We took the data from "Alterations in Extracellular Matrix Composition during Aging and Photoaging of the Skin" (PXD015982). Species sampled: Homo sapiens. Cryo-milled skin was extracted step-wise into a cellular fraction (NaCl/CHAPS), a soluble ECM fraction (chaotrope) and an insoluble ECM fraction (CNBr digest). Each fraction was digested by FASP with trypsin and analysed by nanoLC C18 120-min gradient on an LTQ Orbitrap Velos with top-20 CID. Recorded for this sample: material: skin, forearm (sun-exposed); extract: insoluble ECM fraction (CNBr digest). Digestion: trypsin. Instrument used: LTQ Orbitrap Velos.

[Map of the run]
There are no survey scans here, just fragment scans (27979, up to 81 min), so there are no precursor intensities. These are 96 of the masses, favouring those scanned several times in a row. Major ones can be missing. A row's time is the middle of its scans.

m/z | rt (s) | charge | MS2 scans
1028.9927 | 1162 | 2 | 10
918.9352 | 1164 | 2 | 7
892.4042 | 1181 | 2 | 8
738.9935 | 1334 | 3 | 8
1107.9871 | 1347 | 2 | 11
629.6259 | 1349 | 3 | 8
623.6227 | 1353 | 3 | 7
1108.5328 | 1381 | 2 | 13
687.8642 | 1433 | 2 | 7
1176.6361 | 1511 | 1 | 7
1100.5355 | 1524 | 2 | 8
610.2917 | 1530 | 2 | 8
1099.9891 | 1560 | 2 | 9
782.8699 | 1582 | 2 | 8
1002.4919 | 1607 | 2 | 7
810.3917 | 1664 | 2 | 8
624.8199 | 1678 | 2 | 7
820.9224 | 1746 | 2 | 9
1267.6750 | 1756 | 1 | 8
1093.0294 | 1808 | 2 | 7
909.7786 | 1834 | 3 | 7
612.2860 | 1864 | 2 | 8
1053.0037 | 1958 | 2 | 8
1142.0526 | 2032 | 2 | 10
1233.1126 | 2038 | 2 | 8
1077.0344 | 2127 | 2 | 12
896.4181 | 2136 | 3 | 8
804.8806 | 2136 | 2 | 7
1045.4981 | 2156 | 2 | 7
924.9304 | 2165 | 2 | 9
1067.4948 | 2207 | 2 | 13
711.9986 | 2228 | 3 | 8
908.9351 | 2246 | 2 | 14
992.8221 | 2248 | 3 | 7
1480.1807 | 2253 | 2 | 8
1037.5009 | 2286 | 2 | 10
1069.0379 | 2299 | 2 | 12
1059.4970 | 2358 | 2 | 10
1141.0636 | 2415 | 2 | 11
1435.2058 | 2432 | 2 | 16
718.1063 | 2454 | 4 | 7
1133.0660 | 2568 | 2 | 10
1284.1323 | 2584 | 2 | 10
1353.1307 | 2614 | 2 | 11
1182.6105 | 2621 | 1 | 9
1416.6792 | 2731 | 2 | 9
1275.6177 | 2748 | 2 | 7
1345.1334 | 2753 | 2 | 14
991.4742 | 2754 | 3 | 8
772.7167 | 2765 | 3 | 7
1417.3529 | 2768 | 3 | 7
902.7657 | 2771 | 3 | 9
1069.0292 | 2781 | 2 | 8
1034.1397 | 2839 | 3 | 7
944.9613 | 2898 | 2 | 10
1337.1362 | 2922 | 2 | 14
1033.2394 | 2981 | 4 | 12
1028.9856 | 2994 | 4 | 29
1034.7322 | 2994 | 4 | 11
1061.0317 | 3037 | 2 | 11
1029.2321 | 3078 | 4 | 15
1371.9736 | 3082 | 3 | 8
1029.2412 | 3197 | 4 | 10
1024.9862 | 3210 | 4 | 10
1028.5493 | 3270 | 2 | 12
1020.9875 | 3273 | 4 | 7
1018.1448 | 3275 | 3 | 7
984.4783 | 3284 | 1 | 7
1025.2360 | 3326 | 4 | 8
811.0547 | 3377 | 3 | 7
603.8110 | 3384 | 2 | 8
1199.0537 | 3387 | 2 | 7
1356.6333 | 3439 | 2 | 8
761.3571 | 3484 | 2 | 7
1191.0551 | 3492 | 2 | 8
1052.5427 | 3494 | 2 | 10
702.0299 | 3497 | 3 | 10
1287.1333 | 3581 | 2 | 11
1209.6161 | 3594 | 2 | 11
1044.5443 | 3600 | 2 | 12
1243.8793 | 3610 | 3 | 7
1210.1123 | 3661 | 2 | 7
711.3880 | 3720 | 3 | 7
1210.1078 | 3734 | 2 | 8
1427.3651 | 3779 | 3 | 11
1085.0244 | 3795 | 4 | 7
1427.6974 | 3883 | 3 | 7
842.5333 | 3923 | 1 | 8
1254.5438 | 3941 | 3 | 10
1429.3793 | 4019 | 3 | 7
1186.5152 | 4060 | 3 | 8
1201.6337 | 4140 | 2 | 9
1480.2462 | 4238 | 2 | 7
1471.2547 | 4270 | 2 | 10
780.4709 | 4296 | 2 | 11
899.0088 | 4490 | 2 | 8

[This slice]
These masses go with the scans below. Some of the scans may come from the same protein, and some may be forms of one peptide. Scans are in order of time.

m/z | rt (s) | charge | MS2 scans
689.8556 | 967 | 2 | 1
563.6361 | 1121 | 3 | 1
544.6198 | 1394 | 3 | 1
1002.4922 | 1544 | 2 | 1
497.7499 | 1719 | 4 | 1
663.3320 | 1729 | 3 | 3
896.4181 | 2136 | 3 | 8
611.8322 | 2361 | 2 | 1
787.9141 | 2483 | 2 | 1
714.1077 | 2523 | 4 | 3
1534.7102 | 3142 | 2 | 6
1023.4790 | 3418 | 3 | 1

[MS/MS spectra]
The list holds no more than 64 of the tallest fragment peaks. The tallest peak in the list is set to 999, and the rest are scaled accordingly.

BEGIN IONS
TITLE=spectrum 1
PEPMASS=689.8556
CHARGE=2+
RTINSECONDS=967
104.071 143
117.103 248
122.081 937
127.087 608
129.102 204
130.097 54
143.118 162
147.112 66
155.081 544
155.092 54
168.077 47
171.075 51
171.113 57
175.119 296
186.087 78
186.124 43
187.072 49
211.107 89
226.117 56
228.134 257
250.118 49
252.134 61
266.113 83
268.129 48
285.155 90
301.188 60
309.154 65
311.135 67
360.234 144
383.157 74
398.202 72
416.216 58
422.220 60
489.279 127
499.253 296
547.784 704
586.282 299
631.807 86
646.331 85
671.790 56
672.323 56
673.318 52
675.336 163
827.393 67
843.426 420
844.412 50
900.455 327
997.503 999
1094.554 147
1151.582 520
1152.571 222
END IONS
Matched peaks: 175.119 is y1 +R | 360.234 is y3 +GK | 489.279 is y4 +E | 675.336 is y6 +GE | 843.426 is y8 +PA | 422.220 is y8 2+ | 900.455 is y9 +G | 997.503 is y10 +P | 499.253 is y10 2+ | 1094.554 is y11 +P | 547.784 is y11 2+ | 1151.582 is y12 +G | 228.134 is b2 +VQ | 285.155 is b3 +G | 631.807 is y13-NH3 2+ | 211.107 is b2-NH3 | 268.129 is b3-NH3 | 127.087 is int(GP-CO) | 155.081 is int(GP) | 186.087 is int(QG) | 186.124 is int(GK) | 187.072 is int(GE) | 226.117 is int(GPA) | 252.134 is int(GPP) | 309.154 is int(GPPG)
Top candidate: VQGPPGPAGEEGKR
Match confidence: 99%
From: Collagen alpha-1(I) chain (COL1A1, P02452)

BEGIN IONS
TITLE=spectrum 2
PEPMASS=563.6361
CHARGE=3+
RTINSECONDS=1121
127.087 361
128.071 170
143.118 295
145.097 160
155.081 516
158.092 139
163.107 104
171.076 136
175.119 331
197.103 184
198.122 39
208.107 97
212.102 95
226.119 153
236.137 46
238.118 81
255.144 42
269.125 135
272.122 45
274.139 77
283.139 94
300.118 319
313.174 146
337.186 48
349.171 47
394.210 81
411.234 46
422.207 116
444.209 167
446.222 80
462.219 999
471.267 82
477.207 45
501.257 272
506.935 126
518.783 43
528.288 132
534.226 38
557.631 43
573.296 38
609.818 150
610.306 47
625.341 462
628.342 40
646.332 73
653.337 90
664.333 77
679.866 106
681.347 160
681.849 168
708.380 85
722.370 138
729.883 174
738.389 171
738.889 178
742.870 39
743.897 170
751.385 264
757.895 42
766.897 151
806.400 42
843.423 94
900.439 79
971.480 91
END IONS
Matched peaks: 175.119 is y1 +R | 471.267 is y5 | 236.137 is y5 2+ | 528.288 is y6 +G | 625.341 is y7 +P | 313.174 is y7 2+ | 506.935 is y16 3+ | 609.818 is b13 2+ | 722.370 is b16 2+ +PAG | 757.895 is b17 2+ +A | 158.092 is y1-NH3 | 751.385 is y16-NH3 2+ | 143.118 is a2 | 557.631 is prec-H2O 3+ | 226.119 is int(GAP) | 283.139 is int(GAPG)
Top candidate: GLPGERGRP[Oxidation]GAPGPAGAR
Match confidence: 20%
Could also be: GLP[Oxidation]GERGRPGAPGPAGAR - 20%
The peaks do not settle the modification site.
From: Collagen alpha-1(I) chain (COL1A1, P02452), if the peptide is right

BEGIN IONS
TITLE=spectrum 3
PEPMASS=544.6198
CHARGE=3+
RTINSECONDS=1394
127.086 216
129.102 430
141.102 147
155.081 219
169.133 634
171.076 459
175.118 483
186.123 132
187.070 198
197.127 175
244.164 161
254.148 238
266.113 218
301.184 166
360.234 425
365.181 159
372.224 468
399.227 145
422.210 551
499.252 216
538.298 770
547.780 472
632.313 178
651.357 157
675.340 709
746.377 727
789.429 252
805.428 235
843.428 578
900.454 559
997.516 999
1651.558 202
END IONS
Compared with scan 1, the neutral mass is about 253.14 Da heavier. The peaks in common include that scan's y1, y3, y6, y8, y9, y10 2+ and y11 2+. Shifted by that mass: that scan's b3 to 538.298 (b6 here).
Matched peaks: 175.118 is y1 +R | 360.234 is y3 +GK | 675.340 is y6 +GEE | 746.377 is y7 +A | 843.428 is y8 +P | 900.454 is y9 +G | 499.252 is y10 2+ +P | 547.780 is y11 2+ +P | 197.127 is b2 +PV | 254.148 is b3 +G | 538.298 is b6 +VQG | 789.429 is b9 +PPG | 365.181 is y7-NH3 2+ | 169.133 is a2 | 127.086 is int(GP-CO) | 155.081 is int(GP) | 186.123 is int(GK) | 187.070 is int(GE)
Top candidate: PVGVQGPPGPAGEEGKR
Match confidence: 99%
From: Collagen alpha-1(I) chain (COL1A1, P02452)

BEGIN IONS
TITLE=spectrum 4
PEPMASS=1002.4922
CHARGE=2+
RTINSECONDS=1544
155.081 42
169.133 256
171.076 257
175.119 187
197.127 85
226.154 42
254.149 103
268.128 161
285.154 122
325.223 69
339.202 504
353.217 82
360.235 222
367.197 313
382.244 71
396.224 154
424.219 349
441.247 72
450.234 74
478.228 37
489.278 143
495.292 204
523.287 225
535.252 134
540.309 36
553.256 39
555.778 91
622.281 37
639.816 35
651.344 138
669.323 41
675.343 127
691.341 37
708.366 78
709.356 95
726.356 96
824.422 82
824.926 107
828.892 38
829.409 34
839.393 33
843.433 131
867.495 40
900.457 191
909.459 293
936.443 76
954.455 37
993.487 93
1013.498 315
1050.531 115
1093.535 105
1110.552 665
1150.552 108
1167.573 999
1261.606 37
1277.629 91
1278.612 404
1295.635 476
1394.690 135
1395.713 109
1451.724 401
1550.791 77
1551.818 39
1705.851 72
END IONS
Compared with scan 3, the neutral mass is about 372.13 Da heavier. The peaks in common include that scan's y1, y3, y6, y8 and y9.
Matched peaks: 175.119 is y1 +R | 360.235 is y3 +GK | 489.278 is y4 +E | 675.343 is y6 +GE | 843.433 is y8 +PA | 900.457 is y9 +G | 1013.498 is y10 +P[Oxidation] | 1110.552 is y11 +P | 555.778 is y11 2+ | 1167.573 is y12 +G | 1295.635 is y13 +Q | 1394.690 is y14 +V | 1451.724 is y15 +G | 726.356 is y15 2+ | 1550.791 is y16 +V | 824.422 is y17 2+ +P | 909.459 is y19 2+ +P[Oxidation]G | 553.256 is b6 | 709.356 is b8 +GV | 1093.535 is y11-NH3 | 1150.552 is y12-NH3 | 1277.629 is y13-H2O | 1278.612 is y13-NH3 | 639.816 is y13-NH3 2+ | 535.252 is b6-H2O | 691.341 is b8-H2O | 993.487 is prec-H2O 2+ | 155.081 is int(GP) | 169.133 is int(PV-CO) | 171.076 is int(P[Oxidation]G) | 197.127 is int(PV) | 254.149 is int(GPV) | 268.128 is int(P[Oxidation]GP) | 285.154 is int(GVQ) | 353.217 is int(PVGV) | 367.197 is int(P[Oxidation]GPV) | 424.219 is int(P[Oxidation]GPVG) | 523.287 is int(P[Oxidation]GPVGV) | 824.926 is y17 2+ isotope
Top candidate: GEP[Oxidation]GPVGVQGPP[Oxidation]GPAGEEGKR
Match confidence: 75%
From: Collagen alpha-1(I) chain (COL1A1, P02452), if the peptide is right

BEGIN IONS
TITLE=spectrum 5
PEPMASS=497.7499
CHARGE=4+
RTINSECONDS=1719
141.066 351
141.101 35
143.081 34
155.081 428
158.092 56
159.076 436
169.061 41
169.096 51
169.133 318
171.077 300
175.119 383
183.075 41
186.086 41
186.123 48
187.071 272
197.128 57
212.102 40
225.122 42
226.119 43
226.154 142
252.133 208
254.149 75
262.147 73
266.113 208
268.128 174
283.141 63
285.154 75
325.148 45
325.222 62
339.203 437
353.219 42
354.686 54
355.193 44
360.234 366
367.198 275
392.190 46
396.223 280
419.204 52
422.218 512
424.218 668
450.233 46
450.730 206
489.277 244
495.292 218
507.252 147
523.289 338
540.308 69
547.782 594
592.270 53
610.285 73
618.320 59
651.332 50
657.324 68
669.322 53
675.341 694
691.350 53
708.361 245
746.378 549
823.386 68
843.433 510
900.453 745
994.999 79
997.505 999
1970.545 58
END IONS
Matched peaks: 175.119 is y1 +R | 360.234 is y3 +GK | 489.277 is y4 +E | 618.320 is y5 +E | 675.341 is y6 +G | 746.378 is y7 +A | 843.433 is y8 +P | 422.218 is y8 2+ | 900.453 is y9 +G | 450.730 is y9 2+ | 997.505 is y10 +P | 547.782 is y11 2+ +P | 187.071 is b2 +GE | 610.285 is b7 | 158.092 is y1-NH3 | 657.324 is y6-H2O | 169.061 is b2-H2O | 592.270 is b7-H2O | 159.076 is a2 | 141.101 is int(PA-CO) | 143.081 is int(P[Oxidation]G-CO) | 155.081 is int(GP) | 169.096 is int(PA) | 169.133 is int(PV-CO) | 171.077 is int(P[Oxidation]G) | 186.086 is int(QG) | 186.123 is int(GK) | 197.128 is int(PV) | 226.119 is int(GPA) | 252.133 is int(GPP) | 254.149 is int(GPV) | 268.128 is int(P[Oxidation]GP) | 283.141 is int(QGP) | 285.154 is int(GVQ) | 353.219 is int(PVGV) | 367.198 is int(P[Oxidation]GPV) | 424.218 is int(P[Oxidation]GPVG) | 523.289 is int(P[Oxidation]GPVGV)
Top candidate: GEP[Oxidation]GPVGVQGPPGPAGEEGKR
Match confidence: 50%
Could also be: GEPGP[Oxidation]VGVQGPPGPAGEEGKR - 25%
The peaks do not settle the modification site.
From: Collagen alpha-1(I) chain (COL1A1, P02452), if the peptide is right

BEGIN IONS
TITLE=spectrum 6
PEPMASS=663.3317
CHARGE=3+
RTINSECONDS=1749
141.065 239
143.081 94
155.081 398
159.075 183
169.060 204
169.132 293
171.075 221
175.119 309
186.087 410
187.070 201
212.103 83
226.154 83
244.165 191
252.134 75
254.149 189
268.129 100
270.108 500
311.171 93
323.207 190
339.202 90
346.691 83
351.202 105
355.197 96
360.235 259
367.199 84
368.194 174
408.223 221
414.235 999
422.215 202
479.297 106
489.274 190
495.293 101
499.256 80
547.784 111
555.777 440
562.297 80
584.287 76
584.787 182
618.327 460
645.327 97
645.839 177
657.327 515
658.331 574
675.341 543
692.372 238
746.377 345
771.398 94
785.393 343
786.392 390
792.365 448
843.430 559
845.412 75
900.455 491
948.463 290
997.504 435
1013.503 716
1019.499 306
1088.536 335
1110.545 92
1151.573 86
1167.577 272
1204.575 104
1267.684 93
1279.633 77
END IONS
Matched peaks: 175.119 is y1 +R | 360.235 is y3 +GK | 489.274 is y4 +E | 618.327 is y5 +E | 675.341 is y6 +G | 746.377 is y7 +A | 843.430 is y8 +P | 422.215 is y8 2+ | 900.455 is y9 +G | 1013.503 is y10 +P[Oxidation] | 1110.545 is y11 +P | 555.777 is y11 2+ | 1167.577 is y12 +G | 584.287 is y12 2+ | 187.070 is b2 +GE | 1088.536 is b12 | 169.060 is b2-H2O | 159.075 is a2 | 657.327 is prec-H2O 3+ | 143.081 is int(P[Oxidation]G-CO) | 155.081 is int(PG) | 171.075 is int(P[Oxidation]G) | 186.087 is int(QG) | 252.134 is int(PGP) | 254.149 is int(GPV) | 268.129 is int(GPP[Oxidation]) | 311.171 is int(GPVG) | 351.202 is int(PGPV) | 408.223 is int(PGPVG)
Top candidate: GEPGPVGVQGPP[Oxidation]GPAGEEGKR
Match confidence: 50%
Could also be: GEPGPVGVQGP[Oxidation]PGPAGEEGKR - 30%; GEP[Oxidation]GPVGVQGPPGPAGEEGKR - 5%
The peaks do not settle the modification site.
From: Collagen alpha-1(I) chain (COL1A1, P02452)

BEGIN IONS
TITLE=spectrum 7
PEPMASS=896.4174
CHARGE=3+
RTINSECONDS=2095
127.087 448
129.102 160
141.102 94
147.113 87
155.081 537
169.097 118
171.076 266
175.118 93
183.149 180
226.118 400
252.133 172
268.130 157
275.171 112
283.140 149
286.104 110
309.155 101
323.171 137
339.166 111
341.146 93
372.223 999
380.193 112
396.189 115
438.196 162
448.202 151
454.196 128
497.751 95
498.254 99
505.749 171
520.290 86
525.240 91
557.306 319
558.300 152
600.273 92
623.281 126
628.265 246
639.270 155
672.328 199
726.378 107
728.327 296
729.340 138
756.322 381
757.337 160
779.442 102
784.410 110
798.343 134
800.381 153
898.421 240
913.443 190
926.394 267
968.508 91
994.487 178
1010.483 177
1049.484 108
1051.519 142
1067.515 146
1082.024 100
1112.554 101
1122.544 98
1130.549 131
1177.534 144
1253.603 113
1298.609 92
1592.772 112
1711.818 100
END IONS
Matched peaks: 147.113 is y1 +K | 275.171 is y3 +GA | 372.223 is y4 +P | 557.306 is y6 +GQ | 672.328 is y7 +D | 800.381 is y9 +GA | 913.443 is y10 +P[Oxidation] | 1010.483 is y11 +P | 505.749 is y11 2+ | 1067.515 is y12 +G | 756.322 is b8 | 926.394 is b10 +P[Oxidation]G | 1177.534 is b13 +PPG | 129.102 is y1-H2O | 1049.484 is y12-H2O | 728.327 is a8 | 226.118 is int(GPA) | 252.133 is int(GPP) | 268.130 is int(P[Oxidation]GP) | 283.140 is int(GQP) | 286.104 is int(P[Oxidation]GD) | 309.155 is int(GPPG) | 323.171 is int(PGPA) | 339.166 is int(AGPP[Oxidation]) | 380.193 is int(PGPAG) | 454.196 is int(PP[Oxidation]GAD) | 628.265 is int(P[Oxidation]GDRGE)
Top candidate: GAP[Oxidation]GDRGEP[Oxidation]GPPGPAGFAGPP[Oxidation]GADGQPGAK
Match confidence: 35%
From: Collagen alpha-1(I) chain (COL1A1, P02452), if the peptide is right

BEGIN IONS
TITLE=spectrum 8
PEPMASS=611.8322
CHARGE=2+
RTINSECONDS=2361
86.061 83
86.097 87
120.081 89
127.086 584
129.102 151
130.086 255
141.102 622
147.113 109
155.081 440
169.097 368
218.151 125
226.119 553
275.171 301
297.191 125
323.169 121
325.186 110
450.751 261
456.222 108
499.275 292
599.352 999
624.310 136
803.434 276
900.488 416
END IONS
Matched peaks: 147.113 is y1 +K | 218.151 is y2 +A | 275.171 is y3 +G | 599.352 is y7 | 803.434 is y9 +GF | 900.488 is y10 +P | 450.751 is y10 2+ | 499.275 is y11 2+ +P | 169.097 is b2 +PA | 226.119 is b3 +G | 323.169 is b4 +P | 624.310 is b7 +PGF | 129.102 is y1-H2O | 130.086 is y1-NH3 | 141.102 is a2 | 127.086 is int(GP-CO) | 155.081 is int(GP) | 325.186 is int(PGAV) | 456.222 is int(PGFPG) | 120.081 is Imm-F
Top candidate: PAGPPGFPGAVGAK
Match confidence: 99%
From: Collagen alpha-1(I) chain (COL1A1, P02452)

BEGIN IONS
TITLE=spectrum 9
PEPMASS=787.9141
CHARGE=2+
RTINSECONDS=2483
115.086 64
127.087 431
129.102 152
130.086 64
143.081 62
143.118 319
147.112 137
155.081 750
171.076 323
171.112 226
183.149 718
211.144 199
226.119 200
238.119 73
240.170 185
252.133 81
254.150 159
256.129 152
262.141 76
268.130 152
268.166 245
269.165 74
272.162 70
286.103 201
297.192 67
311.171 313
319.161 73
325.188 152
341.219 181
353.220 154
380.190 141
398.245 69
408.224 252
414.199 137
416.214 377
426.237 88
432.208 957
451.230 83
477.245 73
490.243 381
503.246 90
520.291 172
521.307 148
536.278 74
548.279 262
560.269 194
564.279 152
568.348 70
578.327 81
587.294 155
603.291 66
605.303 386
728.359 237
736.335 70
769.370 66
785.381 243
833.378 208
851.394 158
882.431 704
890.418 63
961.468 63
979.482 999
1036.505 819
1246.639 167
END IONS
Matched peaks: 147.112 is y1 +K | 262.141 is y2 +D | 319.161 is y3 +G | 432.208 is y4 +P[Oxidation] | 503.246 is y5 +A | 560.269 is y6 +G | 728.359 is y8 +PA | 785.381 is y9 +G | 882.431 is y10 +P | 979.482 is y11 +P | 490.243 is y11 2+ | 1036.505 is y12 +G | 1246.639 is y14 +PI | 171.112 is b2 +GL | 272.162 is b3 +T | 426.237 is b5 +GP | 129.102 is y1-H2O | 130.086 is y1-NH3 | 414.199 is y4-H2O | 961.468 is y11-H2O | 254.150 is b3-H2O | 311.171 is b4-H2O | 408.224 is b5-H2O | 521.307 is b6-H2O | 578.327 is b7-H2O | 143.118 is a2 | 127.087 is int(GP-CO) | 143.081 is int(P[Oxidation]G-CO) | 155.081 is int(GP) | 171.076 is int(P[Oxidation]G) | 183.149 is int(PI-CO) | 211.144 is int(PI) | 226.119 is int(GPA) | 238.119 is int(TGP-H2O) | 252.133 is int(GPP) | 256.129 is int(TGP) | 268.166 is int(GPI) | 286.103 is int(P[Oxidation]GD) | 325.188 is int(GPIG) | 380.190 is int(PGPAG) | 451.230 is int(PGPAGA) | 477.245 is int(PPGPAG)
Top candidate: GLTGPIGPPGPAGAP[Oxidation]GDK
Match confidence: 75%
From: Collagen alpha-1(I) chain (COL1A1, P02452), if the peptide is right

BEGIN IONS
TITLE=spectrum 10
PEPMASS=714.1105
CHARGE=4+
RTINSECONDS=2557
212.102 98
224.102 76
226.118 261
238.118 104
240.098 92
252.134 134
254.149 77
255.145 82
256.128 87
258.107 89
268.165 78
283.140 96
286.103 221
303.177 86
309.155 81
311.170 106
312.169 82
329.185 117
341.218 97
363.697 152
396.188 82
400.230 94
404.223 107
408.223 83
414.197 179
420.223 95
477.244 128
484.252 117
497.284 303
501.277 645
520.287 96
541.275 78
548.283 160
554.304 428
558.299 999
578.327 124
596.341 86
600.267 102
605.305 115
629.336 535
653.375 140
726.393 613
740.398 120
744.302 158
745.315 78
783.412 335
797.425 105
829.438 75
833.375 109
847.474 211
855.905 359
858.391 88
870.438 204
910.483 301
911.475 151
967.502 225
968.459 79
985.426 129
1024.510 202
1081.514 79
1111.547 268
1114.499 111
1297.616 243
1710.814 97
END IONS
Matched peaks: 303.177 is y3 +GAR | 404.223 is y4 +T | 501.277 is y5 +P | 558.299 is y6 +G | 629.336 is y7 +A | 726.393 is y8 +P | 363.697 is y8 2+ | 783.412 is y9 +G | 870.438 is y10 +S | 967.502 is y11 +P | 484.252 is y11 2+ | 1024.510 is y12 +G | 1111.547 is y13 +S | 1297.616 is y15 +GE | 1710.814 is y19 | 855.905 is y19 2+ | 329.185 is b4 | 596.341 is b7 +PIG | 847.474 is b10 +PPG | 541.275 is y6-NH3 | 254.149 is b3-H2O | 311.170 is b4-H2O | 408.223 is b5-H2O | 578.327 is b7-H2O | 226.118 is int(GPA) | 238.118 is int(TGP-H2O) | 252.134 is int(GPP) | 256.128 is int(TGP) | 268.165 is int(GPI) | 283.140 is int(GPAG) | 286.103 is int(P[Oxidation]GD) | 309.155 is int(GPPG) | 414.197 is int(P[Oxidation]GDK) | 420.223 is int(PPGPA) | 477.244 is int(PPGPAG) | 600.267 is int(P[Oxidation]GDKGE)
Top candidate: GLTGPIGPPGPAGAP[Oxidation]GDKGESGPSGPAGPTGAR
Match confidence: 65%
From: Collagen alpha-1(I) chain (COL1A1, P02452), if the peptide is right

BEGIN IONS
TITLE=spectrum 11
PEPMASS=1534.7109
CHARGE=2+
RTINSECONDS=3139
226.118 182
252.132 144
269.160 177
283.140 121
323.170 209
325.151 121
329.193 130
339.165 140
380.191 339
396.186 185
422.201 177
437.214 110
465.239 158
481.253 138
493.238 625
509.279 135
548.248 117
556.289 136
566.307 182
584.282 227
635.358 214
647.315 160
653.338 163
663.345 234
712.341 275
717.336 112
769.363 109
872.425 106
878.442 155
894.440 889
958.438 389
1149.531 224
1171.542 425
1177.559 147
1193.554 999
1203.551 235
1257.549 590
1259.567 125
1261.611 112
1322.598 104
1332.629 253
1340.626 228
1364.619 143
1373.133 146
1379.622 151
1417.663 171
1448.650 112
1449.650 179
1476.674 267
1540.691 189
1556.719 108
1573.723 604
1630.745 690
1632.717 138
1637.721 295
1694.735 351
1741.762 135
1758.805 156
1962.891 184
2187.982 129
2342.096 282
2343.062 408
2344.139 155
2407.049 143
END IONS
Matched peaks: 329.193 is y3 +GPR | 717.336 is y7 | 958.438 is y10 +P[Oxidation]GA | 1257.549 is y13 +P[Oxidation]GE | 1540.691 is y16 +PGE | 1637.721 is y17 +P | 1694.735 is y18 +G | 1203.551 is y25 2+ | 1364.619 is y29 2+ | 1449.650 is y31 2+ +P[Oxidation]G | 663.345 is b8 | 509.279 is y5-CH4SO | 566.307 is y6-CH4SO | 653.338 is y7-CH4SO | 894.440 is y10-CH4SO | 1193.554 is y13-CH4SO | 1322.598 is y14-CH4SO | 1379.622 is y15-CH4SO | 1476.674 is y16-CH4SO | 1573.723 is y17-CH4SO | 1630.745 is y18-CH4SO | 1758.805 is y19-CH4SO | 1962.891 is y21-CH4SO | 1171.542 is y25-CH4SO 2+ | 1332.629 is y29-CH4SO 2+ | 1417.663 is y31-CH4SO 2+ | 323.170 is b4-H2O | 226.118 is int(PGA) | 252.132 is int(GPP) | 283.140 is int(GPQ) | 380.191 is int(PGPQ) | 422.201 is int(P[Oxidation]GPPG) | 437.214 is int(PGPQG) | 493.238 is int(P[Oxidation]GPPGA) | 584.282 is int(PGPQGF)
Top candidate: GLP[Oxidation]GPPGAPGPQGFQGPPGEP[Oxidation]GEP[Oxidation]GASGPM[Oxidation]GPR
Match confidence: 25%
Could also be: GLP[Oxidation]GPPGAPGPQGFQGPPGEP[Oxidation]GEP[Oxidation]GASGP[Oxidation]MGPR - 15%
The peaks do not settle the modification site.
From: Collagen alpha-1(I) chain (COL1A1, P02452), if the peptide is right

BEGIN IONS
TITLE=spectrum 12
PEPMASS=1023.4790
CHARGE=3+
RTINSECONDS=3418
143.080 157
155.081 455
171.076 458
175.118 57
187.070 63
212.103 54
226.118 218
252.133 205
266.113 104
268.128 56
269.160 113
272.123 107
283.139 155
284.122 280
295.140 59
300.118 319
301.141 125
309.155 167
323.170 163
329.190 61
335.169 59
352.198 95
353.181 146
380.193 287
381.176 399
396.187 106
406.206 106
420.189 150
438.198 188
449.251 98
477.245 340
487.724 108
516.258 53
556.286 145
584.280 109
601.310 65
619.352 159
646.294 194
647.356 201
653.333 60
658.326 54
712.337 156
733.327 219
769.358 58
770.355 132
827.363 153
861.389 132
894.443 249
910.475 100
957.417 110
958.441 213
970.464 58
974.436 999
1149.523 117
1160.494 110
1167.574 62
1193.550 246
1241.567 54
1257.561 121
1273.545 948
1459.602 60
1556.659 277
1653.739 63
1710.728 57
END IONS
Matched peaks: 175.118 is y1 +R | 329.190 is y3 +GP | 295.140 is y5 2+ +P[Oxidation]M[Oxidation] | 646.294 is y6 +G | 733.327 is y7 +S | 861.389 is y9 +GA | 974.436 is y10 +P[Oxidation] | 487.724 is y10 2+ | 1160.494 is y12 +GE | 1273.545 is y13 +P[Oxidation] | 1459.602 is y15 +GE | 1556.659 is y16 +P | 1653.739 is y17 +P | 827.363 is y17 2+ | 1710.728 is y18 +G | 647.356 is b8 | 957.417 is y10-NH3 | 619.352 is a8 | 226.118 is int(PGA) | 252.133 is int(PGP) | 266.113 is int(PGE-H2O) | 283.139 is int(GPQ) | 284.122 is int(PGE) | 300.118 is int(GEP[Oxidation]) | 309.155 is int(GPPG) | 323.170 is int(PPGA) | 380.193 is int(PGPQ) | 381.176 is int(PPGE) | 406.206 is int(PGPPG) | 477.245 is int(PGPPGA) | 584.280 is int(PGPQGF)
Top candidate: GLPGPPGAPGPQGFQGPPGEP[Oxidation]GEP[Oxidation]GASGP[Oxidation]M[Oxidation]GPR
Match confidence: 35%
From: Collagen alpha-1(I) chain (COL1A1, P02452), if the peptide is right

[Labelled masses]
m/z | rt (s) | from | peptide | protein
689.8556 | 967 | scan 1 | VQGPPGPAGEEGKR | COL1A1
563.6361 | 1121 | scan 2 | GLPGERGRP[Oxidation]GAPGPAGAR (only a guess) | COL1A1, if the peptide is right
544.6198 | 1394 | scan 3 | PVGVQGPPGPAGEEGKR | COL1A1
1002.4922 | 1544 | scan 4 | GEP[Oxidation]GPVGVQGPP[Oxidation]GPAGEEGKR (uncertain) | COL1A1, if the peptide is right
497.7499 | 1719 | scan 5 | GEP[Oxidation]GPVGVQGPPGPAGEEGKR (only a guess) | COL1A1, if the peptide is right
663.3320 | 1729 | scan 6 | GEPGPVGVQGPP[Oxidation]GPAGEEGKR (site uncertain) | COL1A1
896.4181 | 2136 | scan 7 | GAP[Oxidation]GDRGEP[Oxidation]GPPGPAGFAGPP[Oxidation]GADGQPGAK (only a guess) | COL1A1, if the peptide is right
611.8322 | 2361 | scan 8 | PAGPPGFPGAVGAK | COL1A1
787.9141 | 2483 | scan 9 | GLTGPIGPPGPAGAP[Oxidation]GDK (uncertain) | COL1A1, if the peptide is right
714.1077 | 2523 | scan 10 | GLTGPIGPPGPAGAP[Oxidation]GDKGESGPSGPAGPTGAR (uncertain) | COL1A1, if the peptide is right
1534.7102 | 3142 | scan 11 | GLP[Oxidation]GPPGAPGPQGFQGPPGEP[Oxidation]GEP[Oxidation]GASGPM[Oxidation]GPR (only a guess) | COL1A1, if the peptide is right
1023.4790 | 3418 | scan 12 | GLPGPPGAPGPQGFQGPPGEP[Oxidation]GEP[Oxidation]GASGP[Oxidation]M[Oxidation]GPR (only a guess) | COL1A1, if the peptide is right

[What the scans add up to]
- Scans 1, 3, 6 and 8: 4 peptides of Collagen alpha-1(I) chain (COL1A1, P02452). These scans cover residues 339-352 and 449-469 of its 1464 residues. Scans 2, 4, 5, 7, 9, 10, 11 and 12 may belong here too.